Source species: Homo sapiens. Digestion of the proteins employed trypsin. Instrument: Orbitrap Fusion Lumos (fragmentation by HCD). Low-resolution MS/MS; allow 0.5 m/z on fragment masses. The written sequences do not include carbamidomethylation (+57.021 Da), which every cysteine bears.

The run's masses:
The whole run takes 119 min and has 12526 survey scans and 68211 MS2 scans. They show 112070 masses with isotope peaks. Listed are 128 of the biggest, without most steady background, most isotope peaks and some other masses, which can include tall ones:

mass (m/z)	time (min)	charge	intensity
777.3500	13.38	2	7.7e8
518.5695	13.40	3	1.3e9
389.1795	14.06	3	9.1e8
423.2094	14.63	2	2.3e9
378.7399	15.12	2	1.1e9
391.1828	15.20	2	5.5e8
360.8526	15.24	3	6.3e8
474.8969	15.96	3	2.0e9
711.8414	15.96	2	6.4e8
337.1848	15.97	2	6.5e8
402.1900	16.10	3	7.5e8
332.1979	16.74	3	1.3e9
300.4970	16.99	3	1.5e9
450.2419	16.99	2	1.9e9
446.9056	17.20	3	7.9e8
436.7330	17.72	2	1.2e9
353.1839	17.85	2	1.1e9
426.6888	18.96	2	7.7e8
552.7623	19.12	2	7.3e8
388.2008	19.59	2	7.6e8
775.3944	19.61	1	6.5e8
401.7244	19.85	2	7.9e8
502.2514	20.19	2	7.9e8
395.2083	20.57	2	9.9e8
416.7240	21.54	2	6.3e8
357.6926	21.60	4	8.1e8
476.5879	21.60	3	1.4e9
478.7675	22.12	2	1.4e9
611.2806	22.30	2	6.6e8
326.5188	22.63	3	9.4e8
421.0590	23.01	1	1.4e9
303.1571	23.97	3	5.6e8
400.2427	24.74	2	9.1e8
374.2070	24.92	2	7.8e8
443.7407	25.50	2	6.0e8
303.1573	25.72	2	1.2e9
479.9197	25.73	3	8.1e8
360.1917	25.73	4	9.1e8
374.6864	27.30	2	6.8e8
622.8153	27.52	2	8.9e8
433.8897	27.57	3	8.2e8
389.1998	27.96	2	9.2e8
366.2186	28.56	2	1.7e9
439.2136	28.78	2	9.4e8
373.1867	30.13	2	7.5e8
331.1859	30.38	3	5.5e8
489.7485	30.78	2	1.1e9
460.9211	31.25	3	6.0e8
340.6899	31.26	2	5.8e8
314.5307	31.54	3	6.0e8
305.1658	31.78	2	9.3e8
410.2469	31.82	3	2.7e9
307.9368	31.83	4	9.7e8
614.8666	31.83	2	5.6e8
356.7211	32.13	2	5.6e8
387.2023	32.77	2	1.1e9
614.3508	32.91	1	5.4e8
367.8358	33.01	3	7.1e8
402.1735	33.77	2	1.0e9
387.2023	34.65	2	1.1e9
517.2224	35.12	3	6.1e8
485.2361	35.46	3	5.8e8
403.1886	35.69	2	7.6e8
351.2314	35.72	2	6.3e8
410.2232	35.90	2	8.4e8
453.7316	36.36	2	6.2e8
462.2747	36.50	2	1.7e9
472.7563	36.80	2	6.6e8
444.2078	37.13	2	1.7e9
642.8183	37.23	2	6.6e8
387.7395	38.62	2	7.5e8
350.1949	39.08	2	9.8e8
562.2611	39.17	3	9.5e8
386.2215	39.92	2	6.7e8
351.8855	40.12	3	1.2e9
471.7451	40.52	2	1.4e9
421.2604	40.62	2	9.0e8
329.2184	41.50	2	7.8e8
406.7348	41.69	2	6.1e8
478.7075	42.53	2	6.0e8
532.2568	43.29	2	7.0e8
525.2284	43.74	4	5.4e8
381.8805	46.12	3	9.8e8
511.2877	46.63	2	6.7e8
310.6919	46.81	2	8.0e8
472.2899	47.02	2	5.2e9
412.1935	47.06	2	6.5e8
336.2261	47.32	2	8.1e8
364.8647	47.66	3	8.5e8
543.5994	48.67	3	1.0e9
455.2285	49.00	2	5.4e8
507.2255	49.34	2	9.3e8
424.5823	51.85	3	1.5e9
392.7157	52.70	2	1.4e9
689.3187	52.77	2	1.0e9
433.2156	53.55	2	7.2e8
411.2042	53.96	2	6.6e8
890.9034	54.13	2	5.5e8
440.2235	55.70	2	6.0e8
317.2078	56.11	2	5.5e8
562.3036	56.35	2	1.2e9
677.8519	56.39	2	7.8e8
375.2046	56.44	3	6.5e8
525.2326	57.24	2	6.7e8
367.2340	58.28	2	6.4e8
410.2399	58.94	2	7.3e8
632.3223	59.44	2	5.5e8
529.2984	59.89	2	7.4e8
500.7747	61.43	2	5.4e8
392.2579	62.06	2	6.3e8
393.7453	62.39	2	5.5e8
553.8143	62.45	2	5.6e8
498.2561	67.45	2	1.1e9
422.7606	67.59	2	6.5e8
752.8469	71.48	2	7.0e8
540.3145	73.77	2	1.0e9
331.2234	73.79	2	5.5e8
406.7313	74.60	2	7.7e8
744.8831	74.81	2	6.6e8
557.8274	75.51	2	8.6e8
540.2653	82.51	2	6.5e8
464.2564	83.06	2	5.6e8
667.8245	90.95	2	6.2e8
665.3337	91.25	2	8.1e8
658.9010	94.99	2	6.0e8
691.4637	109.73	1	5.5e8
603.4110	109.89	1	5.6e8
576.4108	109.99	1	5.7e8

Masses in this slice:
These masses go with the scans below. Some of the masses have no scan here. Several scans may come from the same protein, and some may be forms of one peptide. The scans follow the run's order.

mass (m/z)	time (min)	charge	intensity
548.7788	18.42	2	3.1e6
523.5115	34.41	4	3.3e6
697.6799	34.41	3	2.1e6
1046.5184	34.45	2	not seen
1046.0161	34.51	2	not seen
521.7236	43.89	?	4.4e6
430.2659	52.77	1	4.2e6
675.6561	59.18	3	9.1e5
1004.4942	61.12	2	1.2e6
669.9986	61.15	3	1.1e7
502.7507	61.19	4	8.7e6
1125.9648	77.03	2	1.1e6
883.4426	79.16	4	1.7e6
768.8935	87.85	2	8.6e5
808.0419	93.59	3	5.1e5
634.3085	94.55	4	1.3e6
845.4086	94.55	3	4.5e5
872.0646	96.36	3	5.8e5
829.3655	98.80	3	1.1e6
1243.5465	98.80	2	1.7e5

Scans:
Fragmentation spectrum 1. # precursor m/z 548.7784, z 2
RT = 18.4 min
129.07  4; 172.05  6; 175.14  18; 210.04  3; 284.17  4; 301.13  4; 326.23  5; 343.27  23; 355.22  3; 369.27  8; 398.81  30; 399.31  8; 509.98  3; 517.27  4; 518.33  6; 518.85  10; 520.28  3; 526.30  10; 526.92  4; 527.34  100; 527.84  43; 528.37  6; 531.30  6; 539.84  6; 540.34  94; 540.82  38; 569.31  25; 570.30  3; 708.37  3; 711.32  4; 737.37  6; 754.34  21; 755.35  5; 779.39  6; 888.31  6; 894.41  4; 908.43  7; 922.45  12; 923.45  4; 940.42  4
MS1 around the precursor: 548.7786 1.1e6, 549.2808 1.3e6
Labelled peaks: y1 +R 175.14, y3 +PA 343.27, y5 +PE 569.31, y7^2 +AR 398.81, b1 +(carb)-Q 172.05, b2 +E 301.13, b6 754.34, b8 +PA 922.45, y3-NH3 326.23, y6-NH3 708.37, y7-NH3 779.39, y8-NH3 908.43, b2-NH3 284.17, b3-NH3 355.22, b6-NH3 737.37, a8 894.41, precursor-H2O^2 539.84, y5 M+1 570.30, b6 M+1 755.35, b8 M+1 923.45
Assignment: (carb)-QEARPEPAR
Reliability: likely
Source protein: Double-stranded RNA-specific adenosine deaminase (ADAR, P55265), if the peptide is right

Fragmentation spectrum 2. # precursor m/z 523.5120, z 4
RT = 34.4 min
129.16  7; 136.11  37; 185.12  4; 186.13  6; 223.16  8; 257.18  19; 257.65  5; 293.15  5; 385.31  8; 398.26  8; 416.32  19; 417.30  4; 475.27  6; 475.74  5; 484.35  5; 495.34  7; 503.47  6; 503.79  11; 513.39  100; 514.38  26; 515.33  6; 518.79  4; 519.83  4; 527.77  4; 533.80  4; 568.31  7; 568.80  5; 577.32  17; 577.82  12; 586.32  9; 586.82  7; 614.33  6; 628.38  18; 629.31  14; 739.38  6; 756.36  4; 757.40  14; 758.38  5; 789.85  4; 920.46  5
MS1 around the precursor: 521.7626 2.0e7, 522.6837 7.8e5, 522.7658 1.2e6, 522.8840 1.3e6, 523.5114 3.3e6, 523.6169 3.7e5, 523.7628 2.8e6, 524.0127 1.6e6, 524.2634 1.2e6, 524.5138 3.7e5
Labelled peaks: y5 513.39, y6 +D 628.38, y7 +E 757.40, y8 +Y 920.46, b12^2 586.32, y1-H2O 129.16, y7-H2O 739.38, b10-H2O^2 484.35, b12-H2O^2 577.32, b5^2 or y5^2 257.18, y4 or b4 416.32, immonium Y 136.11, y5 M+1 514.38, y7 M+1 758.38
Assignment: ETGKPKGDATVSYEDPPTAK
Reliability: very likely
Source protein: RNA-binding protein EWS (EWSR1, Q01844)

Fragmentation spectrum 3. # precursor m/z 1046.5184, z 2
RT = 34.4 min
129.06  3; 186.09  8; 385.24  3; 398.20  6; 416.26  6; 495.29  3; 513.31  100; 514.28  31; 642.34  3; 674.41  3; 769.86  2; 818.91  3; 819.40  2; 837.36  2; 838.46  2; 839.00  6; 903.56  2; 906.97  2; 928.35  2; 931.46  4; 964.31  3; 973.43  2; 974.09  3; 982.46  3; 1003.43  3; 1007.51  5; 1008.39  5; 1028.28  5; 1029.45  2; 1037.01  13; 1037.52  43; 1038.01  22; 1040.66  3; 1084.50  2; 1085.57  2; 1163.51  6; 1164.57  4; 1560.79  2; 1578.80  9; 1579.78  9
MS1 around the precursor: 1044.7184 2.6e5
Labelled peaks: y9 1007.51, b11 1084.50, y1-H2O 129.06, y8-NH3 903.56, b4-H2O 398.20, y5 or b5 513.31, y15 or b15 1578.80, precursor-H2O^2 1037.01
Assignment: ETGKPKGDATVSYEDPPTAK as its M+1 isotope
Reliability: very likely
Source protein: RNA-binding protein EWS (EWSR1, Q01844)

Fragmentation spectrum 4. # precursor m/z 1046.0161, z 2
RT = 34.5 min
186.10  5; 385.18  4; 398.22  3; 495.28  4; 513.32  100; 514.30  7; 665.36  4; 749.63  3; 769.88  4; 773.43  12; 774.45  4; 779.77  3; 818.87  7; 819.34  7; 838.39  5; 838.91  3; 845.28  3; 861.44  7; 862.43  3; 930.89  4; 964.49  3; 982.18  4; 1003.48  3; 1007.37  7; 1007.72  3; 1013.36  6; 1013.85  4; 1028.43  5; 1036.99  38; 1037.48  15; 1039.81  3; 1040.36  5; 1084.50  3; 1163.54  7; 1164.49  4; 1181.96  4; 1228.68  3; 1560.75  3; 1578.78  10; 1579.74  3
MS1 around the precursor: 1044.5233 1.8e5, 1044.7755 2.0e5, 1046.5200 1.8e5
Labelled peaks: y9 1007.37, y18^2 930.89, b11 1084.50, y5 or b5 513.32, y15 or b15 1578.78, precursor-H2O^2 1036.99
Assignment: ETGKPKGDATVSYEDPPTAK
Reliability: very likely
Source protein: RNA-binding protein EWS (EWSR1, Q01844)

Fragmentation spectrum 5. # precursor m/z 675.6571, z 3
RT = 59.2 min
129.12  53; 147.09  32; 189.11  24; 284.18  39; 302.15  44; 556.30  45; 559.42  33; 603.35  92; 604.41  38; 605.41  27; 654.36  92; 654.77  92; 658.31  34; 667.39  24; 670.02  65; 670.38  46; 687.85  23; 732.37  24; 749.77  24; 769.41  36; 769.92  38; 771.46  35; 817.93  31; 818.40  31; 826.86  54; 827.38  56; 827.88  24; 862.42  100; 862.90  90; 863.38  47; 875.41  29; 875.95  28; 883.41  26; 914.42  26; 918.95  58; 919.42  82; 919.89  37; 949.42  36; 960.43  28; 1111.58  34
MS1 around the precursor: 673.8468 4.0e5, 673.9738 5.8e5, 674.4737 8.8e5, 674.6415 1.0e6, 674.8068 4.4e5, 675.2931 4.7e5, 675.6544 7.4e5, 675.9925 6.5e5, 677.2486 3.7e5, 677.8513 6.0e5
Labelled peaks: y1 +K 147.09, y5 559.42, y7 +PD 771.46, y10 +PDQ 1111.58, y10^2 556.30, y15^2 818.40, y16^2 +N(deam) 875.41, y17^2 +M(ox) 949.42, b8 914.42, b16^2 883.41, y1-H2O 129.12, b12-H2O^2 667.39, precursor-H2O^3 670.02
Assignment: KM(ox)N(deam)GTLDHPDQPDLDAIK
Reliability: very likely
Not ruled out: STLADYSAQKDLEPESDR [long shot]
Source protein: Isoform 4 of CUGBP Elav-like family member 1 (CELF1, Q92879-4)

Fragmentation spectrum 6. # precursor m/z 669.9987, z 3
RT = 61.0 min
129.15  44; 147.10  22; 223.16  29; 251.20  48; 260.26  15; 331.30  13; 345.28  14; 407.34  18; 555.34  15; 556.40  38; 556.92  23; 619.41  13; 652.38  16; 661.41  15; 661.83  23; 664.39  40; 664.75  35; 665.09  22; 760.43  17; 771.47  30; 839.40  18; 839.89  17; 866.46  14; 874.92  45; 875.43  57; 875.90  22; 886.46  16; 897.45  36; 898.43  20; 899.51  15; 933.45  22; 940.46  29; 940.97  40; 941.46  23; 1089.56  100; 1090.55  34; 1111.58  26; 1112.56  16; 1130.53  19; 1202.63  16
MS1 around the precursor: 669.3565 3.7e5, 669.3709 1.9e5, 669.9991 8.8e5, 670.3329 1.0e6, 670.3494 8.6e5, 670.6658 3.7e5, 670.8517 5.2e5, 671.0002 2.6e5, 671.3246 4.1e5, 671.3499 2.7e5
Relative to scan 5, the neutral mass is about 16.98 Da lighter. The peaks in common include scan 5's y1, y7, y10 and y10^2. Moved by the same mass, divided by the ion's charge: scan 5's b8 to 897.45, y17^2 to 940.46.
Labelled peaks: y1 +K 147.10, y3 +AI 331.30, y7 771.47, y10 +PDQ 1111.58, y10^2 556.40, y17^2 940.46, b7 760.43, b8 +H 897.45, b10^2 +PD 555.34, b11^2 +Q 619.41, b15^2 839.40, y1-H2O 129.15, y2 or b2 260.26, y16^2 or b16^2 874.92, precursor-H2O^3 664.39, b8 M+1 898.43, y10 M+1 1112.56
Assignment: KMNGTLDHPDQPDLDAIK
Reliability: near certain
Source protein: Isoform 4 of CUGBP Elav-like family member 1 (CELF1, Q92879-4)

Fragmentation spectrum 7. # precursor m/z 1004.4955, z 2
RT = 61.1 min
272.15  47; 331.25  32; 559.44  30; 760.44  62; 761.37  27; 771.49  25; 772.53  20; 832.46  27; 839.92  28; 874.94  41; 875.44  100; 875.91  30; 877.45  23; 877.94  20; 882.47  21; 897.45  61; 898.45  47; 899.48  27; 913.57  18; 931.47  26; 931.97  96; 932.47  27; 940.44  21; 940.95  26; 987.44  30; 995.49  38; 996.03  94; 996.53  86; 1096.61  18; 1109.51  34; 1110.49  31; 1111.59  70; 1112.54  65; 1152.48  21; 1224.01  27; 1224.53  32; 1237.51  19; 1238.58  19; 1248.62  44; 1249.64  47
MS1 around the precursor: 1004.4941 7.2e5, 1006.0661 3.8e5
Same neutral mass as scan 6, in a different charge state and at about the same time. Recurring here: that scan's b7, b8, y3, y7, y10 and y17^2.
Labelled peaks: y3 +AIK 331.25, y5 +LD 559.44, y7 +PD 771.49, y8 +Q 899.48, y10 +PD 1111.59, y11 +H 1248.62, y17^2 940.44, b7 760.44, b8 +H 897.45, b10 +PD 1109.51, b11 +Q 1237.51, y8-NH3 882.47, y16^2 or b16^2 874.94, b17^2 or y17-H2O^2 931.47, precursor-H2O^2 995.49, b7 M+1 761.37
Assignment: KMNGTLDHPDQPDLDAIK
Reliability: near certain
Source protein: Isoform 4 of CUGBP Elav-like family member 1 (CELF1, Q92879-4)

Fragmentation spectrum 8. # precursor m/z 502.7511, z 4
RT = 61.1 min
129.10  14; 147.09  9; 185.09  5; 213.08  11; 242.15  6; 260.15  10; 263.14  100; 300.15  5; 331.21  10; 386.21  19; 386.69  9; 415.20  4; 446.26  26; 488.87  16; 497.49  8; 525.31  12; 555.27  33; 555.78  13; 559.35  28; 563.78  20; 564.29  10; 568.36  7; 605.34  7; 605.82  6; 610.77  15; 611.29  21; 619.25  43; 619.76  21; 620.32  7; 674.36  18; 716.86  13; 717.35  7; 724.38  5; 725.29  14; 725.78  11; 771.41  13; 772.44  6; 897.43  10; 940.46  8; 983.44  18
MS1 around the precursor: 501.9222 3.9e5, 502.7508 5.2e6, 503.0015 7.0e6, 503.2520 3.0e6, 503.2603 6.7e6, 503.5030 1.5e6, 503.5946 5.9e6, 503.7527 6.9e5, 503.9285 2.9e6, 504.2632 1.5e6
The same neutral mass as scan 6, in a different charge state and at about the same time. Recurring here: that scan's b8, b10^2, b11^2, y1, y3, y7 and y17^2.
Labelled peaks: y1 +K 147.09, y3 +AI 331.21, y4 +D 446.26, y5 +L 559.35, y6 +D 674.36, y7 +P 771.41, y7^2 386.21, y17^2 940.46, b8 897.43, b10^2 +PD 555.27, b11^2 +Q 619.25, b13^2 +PD 725.29, y1-H2O 129.10, b9-H2O^2 488.87, y2 or b2 260.15, b11-NH3^2 or b11-H2O^2 610.77, y7 M+1 772.44
Assignment: KMNGTLDHPDQPDLDAIK
Reliability: near certain
Source protein: Isoform 4 of CUGBP Elav-like family member 1 (CELF1, Q92879-4)

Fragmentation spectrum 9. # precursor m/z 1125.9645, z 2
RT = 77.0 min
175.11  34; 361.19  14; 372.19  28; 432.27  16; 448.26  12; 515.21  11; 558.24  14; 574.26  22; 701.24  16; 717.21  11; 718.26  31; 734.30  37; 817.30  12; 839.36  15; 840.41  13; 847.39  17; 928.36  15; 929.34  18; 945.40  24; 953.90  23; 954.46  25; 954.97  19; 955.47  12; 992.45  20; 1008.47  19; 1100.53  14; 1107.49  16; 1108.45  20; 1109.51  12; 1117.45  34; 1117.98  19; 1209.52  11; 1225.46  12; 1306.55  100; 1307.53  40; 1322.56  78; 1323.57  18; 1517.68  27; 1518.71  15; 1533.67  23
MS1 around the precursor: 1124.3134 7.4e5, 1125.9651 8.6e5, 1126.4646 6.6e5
Labelled peaks: none made
Assignment: no reliable match

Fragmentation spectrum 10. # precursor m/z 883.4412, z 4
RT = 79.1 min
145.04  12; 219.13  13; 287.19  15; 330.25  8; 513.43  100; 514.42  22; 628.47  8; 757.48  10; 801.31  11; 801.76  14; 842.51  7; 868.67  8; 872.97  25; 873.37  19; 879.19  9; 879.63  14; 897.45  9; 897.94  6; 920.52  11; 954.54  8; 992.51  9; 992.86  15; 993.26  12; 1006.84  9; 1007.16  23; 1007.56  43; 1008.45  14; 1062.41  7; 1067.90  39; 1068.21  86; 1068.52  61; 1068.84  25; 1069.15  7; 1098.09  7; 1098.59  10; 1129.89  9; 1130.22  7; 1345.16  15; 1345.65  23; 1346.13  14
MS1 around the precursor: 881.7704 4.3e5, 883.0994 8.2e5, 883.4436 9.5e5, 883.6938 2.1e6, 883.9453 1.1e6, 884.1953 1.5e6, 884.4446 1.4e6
Labelled peaks: none made
Assignment: no reliable match

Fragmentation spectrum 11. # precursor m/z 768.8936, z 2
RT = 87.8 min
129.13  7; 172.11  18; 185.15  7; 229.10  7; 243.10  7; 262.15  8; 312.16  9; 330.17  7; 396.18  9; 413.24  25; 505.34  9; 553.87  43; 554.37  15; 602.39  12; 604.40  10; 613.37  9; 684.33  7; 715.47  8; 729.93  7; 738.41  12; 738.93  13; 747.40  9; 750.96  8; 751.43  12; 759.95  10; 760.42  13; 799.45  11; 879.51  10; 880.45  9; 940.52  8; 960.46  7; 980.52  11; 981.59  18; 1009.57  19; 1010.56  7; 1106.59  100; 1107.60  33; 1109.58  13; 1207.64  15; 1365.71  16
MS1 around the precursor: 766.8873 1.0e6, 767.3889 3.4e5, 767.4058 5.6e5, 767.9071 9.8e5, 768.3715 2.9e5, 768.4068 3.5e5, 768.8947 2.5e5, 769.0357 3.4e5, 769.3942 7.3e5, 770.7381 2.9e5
Labelled peaks: y2 +DK 262.15, y5 +HLT 613.37, y6 +W 799.45, y8 +PI 1009.57, y8^2 505.34, y9 +P 1106.59, y9^2 553.87, y10 +T 1207.64, y10^2 604.40, y12 +GT 1365.71, b1 +(carb)-Q 172.11, b2 +G 229.10, b3 +T 330.17, b7 738.41, y1-H2O 129.13, b3-H2O 312.16, b4-H2O 413.24, precursor-H2O^2 759.95, y8 M+1 1010.56, y9 M+1 1107.60
Assignment: (carb)-QGTTPPIWHLTDK
Reliability: very likely
Source protein: Double-stranded RNA-specific adenosine deaminase (ADAR, P55265)

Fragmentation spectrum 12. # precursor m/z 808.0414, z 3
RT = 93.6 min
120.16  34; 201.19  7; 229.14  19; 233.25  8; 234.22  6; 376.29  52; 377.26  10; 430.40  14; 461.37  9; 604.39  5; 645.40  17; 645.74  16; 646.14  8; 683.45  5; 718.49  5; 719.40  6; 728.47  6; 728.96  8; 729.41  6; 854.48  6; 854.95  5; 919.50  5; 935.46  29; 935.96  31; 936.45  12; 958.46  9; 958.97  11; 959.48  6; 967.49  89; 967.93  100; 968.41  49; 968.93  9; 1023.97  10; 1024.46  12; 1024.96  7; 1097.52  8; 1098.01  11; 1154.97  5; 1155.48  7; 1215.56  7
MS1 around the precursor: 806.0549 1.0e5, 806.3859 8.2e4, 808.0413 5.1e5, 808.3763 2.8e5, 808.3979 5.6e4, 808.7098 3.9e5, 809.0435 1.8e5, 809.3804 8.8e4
Labelled peaks: y4 430.40, y7 +NSS 718.49, y11 1215.56, y15^2 854.48, y17^2 +PE 967.49, y17^3 645.40, y18^2 +L 1024.46, y18^3 683.45, y19^2 +F 1097.52, y20^2 +D 1155.48, b2 +LD 229.14, b3 +F 376.29, y17-H2O^2 958.46, a2 201.19, a4 461.37, immonium F 120.16, b3 M+1 377.26
Assignment: LDFLPEMM(ox)VDHCSLNSSPVSK
Reliability: toss-up
Not ruled out: LDFLPEM(ox)MVDHCSLNSSPVSK [toss-up]
Source protein: Isoform 4 of CUGBP Elav-like family member 1 (CELF1, Q92879-4)

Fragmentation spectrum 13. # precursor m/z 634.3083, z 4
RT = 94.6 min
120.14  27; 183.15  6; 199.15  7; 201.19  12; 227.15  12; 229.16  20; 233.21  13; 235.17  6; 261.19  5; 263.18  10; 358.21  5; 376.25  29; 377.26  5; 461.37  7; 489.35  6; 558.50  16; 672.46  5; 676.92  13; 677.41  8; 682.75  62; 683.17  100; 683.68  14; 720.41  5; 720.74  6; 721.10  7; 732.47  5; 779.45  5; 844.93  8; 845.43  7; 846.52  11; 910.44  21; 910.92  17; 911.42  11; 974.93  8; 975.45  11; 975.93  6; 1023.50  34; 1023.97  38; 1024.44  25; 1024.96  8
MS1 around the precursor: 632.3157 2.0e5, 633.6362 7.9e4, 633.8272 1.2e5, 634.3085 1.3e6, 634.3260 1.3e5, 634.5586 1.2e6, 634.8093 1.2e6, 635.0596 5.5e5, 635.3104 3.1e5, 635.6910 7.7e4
Labelled peaks: y4 461.37, y5 +P 558.50, y7 +SS 732.47, y8 +N 846.52, y12^2 672.46, y16^2 910.44, y17^2 +E 975.45, y18^2 +P 1023.97, y18^3 682.75, b2 +LD 229.16, b3 +F 376.25, b4 +L 489.35, a2 201.19, immonium F 120.14, b3 M+1 377.26
Assignment: LDFLPEMMVDHCSLNSSPVSKK
Reliability: near certain
Source protein: Isoform 4 of CUGBP Elav-like family member 1 (CELF1, Q92879-4)

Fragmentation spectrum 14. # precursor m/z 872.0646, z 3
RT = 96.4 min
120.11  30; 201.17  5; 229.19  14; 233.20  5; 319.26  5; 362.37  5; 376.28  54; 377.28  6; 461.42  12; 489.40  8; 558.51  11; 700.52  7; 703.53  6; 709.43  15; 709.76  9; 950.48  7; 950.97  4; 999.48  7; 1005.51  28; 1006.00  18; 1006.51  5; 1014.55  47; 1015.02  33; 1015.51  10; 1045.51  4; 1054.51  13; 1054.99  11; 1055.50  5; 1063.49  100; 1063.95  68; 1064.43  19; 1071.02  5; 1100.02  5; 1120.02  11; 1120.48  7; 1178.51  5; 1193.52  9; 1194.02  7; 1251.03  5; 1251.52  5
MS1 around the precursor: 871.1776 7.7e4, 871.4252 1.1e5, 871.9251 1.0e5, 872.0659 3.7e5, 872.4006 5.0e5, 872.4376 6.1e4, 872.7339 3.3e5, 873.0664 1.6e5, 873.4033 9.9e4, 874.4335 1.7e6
Against scan 13, this peptide measures about 79.97 Da heavier. Recurring here: scan 13's b2, b3, b4, y4 and y5. Shifted by that mass, divided by the ion's charge: that scan's y16^2 to 950.48, y17^2 to 1015.02, y18^2 to 1063.49, y18^3 to 709.43.
Labelled peaks: y3 +SKK 362.37, y4 +V 461.42, y5 +P 558.51, y16^2 950.48, y17^2 +E 1015.02, y18^2 +P 1063.49, y18^3 709.43, y19^2 +L 1120.02, y20^2 +F 1193.52, y21^2 +D 1251.03, b2 +LD 229.19, b3 +F 376.28, b4 +L 489.40, y17-H2O^2 1006.00, y18-H2O^2 1054.51, y19-H3PO4^2 1071.02, a2 201.17, immonium F 120.11, b3 M+1 377.28
Assignment: LDFLPEMMVDHCSLNSS(ph)PVSKK
Reliability: toss-up
Not ruled out: LDFLPEMMVDHCSLNS(ph)SPVSKK [long shot]; LDFLPEMMVDHCS(ph)LNSSPVSKK [long shot]
Source protein: Isoform 4 of CUGBP Elav-like family member 1 (CELF1, Q92879-4)

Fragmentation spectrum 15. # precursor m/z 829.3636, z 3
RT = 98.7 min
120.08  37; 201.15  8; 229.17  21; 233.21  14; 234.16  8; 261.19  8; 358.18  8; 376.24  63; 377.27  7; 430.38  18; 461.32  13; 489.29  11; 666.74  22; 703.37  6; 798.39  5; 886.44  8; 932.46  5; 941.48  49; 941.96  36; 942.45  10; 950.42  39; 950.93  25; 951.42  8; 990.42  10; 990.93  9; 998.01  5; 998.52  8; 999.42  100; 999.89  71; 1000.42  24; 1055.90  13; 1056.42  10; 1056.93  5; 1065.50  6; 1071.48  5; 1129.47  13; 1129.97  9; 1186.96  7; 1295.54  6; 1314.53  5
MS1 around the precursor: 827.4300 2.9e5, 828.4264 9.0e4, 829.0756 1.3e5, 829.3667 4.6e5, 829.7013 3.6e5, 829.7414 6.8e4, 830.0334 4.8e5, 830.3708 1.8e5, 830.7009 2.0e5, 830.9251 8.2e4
Against scan 13, the neutral mass is about 48.14 Da lighter. Shared peaks include that scan's b2, b3 and b4. Moved by the same mass, divided by the ion's charge: scan 13's y8 to 798.39 (y7 here), y16^2 to 886.44 (y15^2 here), y17^2 to 950.93 (y16^2 here), y18^2 to 999.42 (y17^2 here), y18^3 to 666.74 (y17^3 here).
Labelled peaks: y2 +SK 234.16, y4 +PV 430.38, y7 +NSS(ph) 798.39, y9 +SL 998.52, y11 +HC 1295.54, y15^2 886.44, y16^2 +E 950.93, y17^2 +P 999.42, y17^3 666.74, y18^2 +L 1055.90, y19^2 +F 1129.47, y20^2 +D 1186.96, b2 +LD 229.17, b3 +F 376.24, b4 +L 489.29, y16-H2O^2 941.96, y17-H2O^2 990.42, a2 201.15, a4 461.32, immonium F 120.08, b3 M+1 377.27
Assignment: LDFLPEMMVDHCSLNSS(ph)PVSK
Reliability: likely
Not ruled out: LDFLPEMMVDHCSLNS(ph)SPVSK [long shot]
Source protein: Isoform 4 of CUGBP Elav-like family member 1 (CELF1, Q92879-4)

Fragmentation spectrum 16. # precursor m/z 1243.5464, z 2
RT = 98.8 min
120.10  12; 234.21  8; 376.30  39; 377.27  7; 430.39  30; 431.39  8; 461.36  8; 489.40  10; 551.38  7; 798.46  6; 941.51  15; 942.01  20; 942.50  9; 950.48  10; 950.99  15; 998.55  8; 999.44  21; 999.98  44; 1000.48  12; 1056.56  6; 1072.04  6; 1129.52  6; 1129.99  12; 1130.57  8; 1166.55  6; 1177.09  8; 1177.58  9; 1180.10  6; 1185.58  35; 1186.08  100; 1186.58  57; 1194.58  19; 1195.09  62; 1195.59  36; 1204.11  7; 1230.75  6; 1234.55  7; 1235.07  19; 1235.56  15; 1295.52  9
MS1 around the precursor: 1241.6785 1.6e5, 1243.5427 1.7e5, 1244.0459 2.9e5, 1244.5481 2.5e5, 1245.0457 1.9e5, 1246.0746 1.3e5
Against scan 13, the neutral mass is about 48.13 Da lighter. Recurring here: that scan's b3 and b4. Shifted by that mass, divided by the ion's charge: that scan's y8 to 798.46 (y7 here), y18^2 to 999.44 (y17^2 here).
Labelled peaks: y2 +SK 234.21, y4 +PV 430.39, y7 +NSS(ph) 798.46, y9 +SL 998.55, y11 +HC 1295.52, y17^2 999.44, y19^2 +FL 1129.52, b3 +LDF 376.30, b4 +L 489.40, y16-H2O^2 942.01, y17-H3PO4^2 950.48, a4 461.36, precursor-H3PO4^2 1194.58, precursor-H2O^2 1234.55, immonium F 120.10, b3 M+1 377.27, y4 M+1 431.39
Assignment: LDFLPEMMVDHCSLNSS(ph)PVSK
Reliability: likely
Not ruled out: LDFLPEMMVDHCSLNS(ph)SPVSK [long shot]; LDFLPEMMVDHCS(ph)LNSSPVSK [long shot]
Source protein: Isoform 4 of CUGBP Elav-like family member 1 (CELF1, Q92879-4)

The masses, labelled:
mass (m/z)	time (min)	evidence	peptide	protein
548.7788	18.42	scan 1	(carb)-QEARPEPAR (uncertain)	ADAR, if the peptide is right
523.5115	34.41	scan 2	ETGKPKGDATVSYEDPPTAK	EWSR1
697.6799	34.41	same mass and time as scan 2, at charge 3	ETGKPKGDATVSYEDPPTAK	EWSR1
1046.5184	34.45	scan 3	ETGKPKGDATVSYEDPPTAK as its M+1 isotope	EWSR1
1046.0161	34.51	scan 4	ETGKPKGDATVSYEDPPTAK	EWSR1
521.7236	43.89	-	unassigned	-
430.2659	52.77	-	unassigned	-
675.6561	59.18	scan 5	KM(ox)N(deam)GTLDHPDQPDLDAIK	CELF1
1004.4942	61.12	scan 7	KMNGTLDHPDQPDLDAIK	CELF1
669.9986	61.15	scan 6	KMNGTLDHPDQPDLDAIK	CELF1
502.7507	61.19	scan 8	KMNGTLDHPDQPDLDAIK	CELF1
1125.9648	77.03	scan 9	unassigned	-
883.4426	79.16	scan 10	unassigned	-
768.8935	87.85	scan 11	(carb)-QGTTPPIWHLTDK	ADAR
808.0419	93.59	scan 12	LDFLPEMM(ox)VDHCSLNSSPVSK (site uncertain)	CELF1
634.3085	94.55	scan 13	LDFLPEMMVDHCSLNSSPVSKK	CELF1
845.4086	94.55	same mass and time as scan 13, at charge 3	LDFLPEMMVDHCSLNSSPVSKK	CELF1
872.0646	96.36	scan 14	LDFLPEMMVDHCSLNSS(ph)PVSKK (site uncertain)	CELF1
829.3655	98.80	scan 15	LDFLPEMMVDHCSLNSS(ph)PVSK (site uncertain)	CELF1
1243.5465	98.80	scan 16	LDFLPEMMVDHCSLNSS(ph)PVSK (site uncertain)	CELF1

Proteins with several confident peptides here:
- Scans 5, 6, 7, 8, 12, 13, 14, 15 and 16: 3 peptides of Isoform 4 of CUGBP Elav-like family member 1 (CELF1, Q92879-4). These scans cover residues 6-44 of its 512 residues.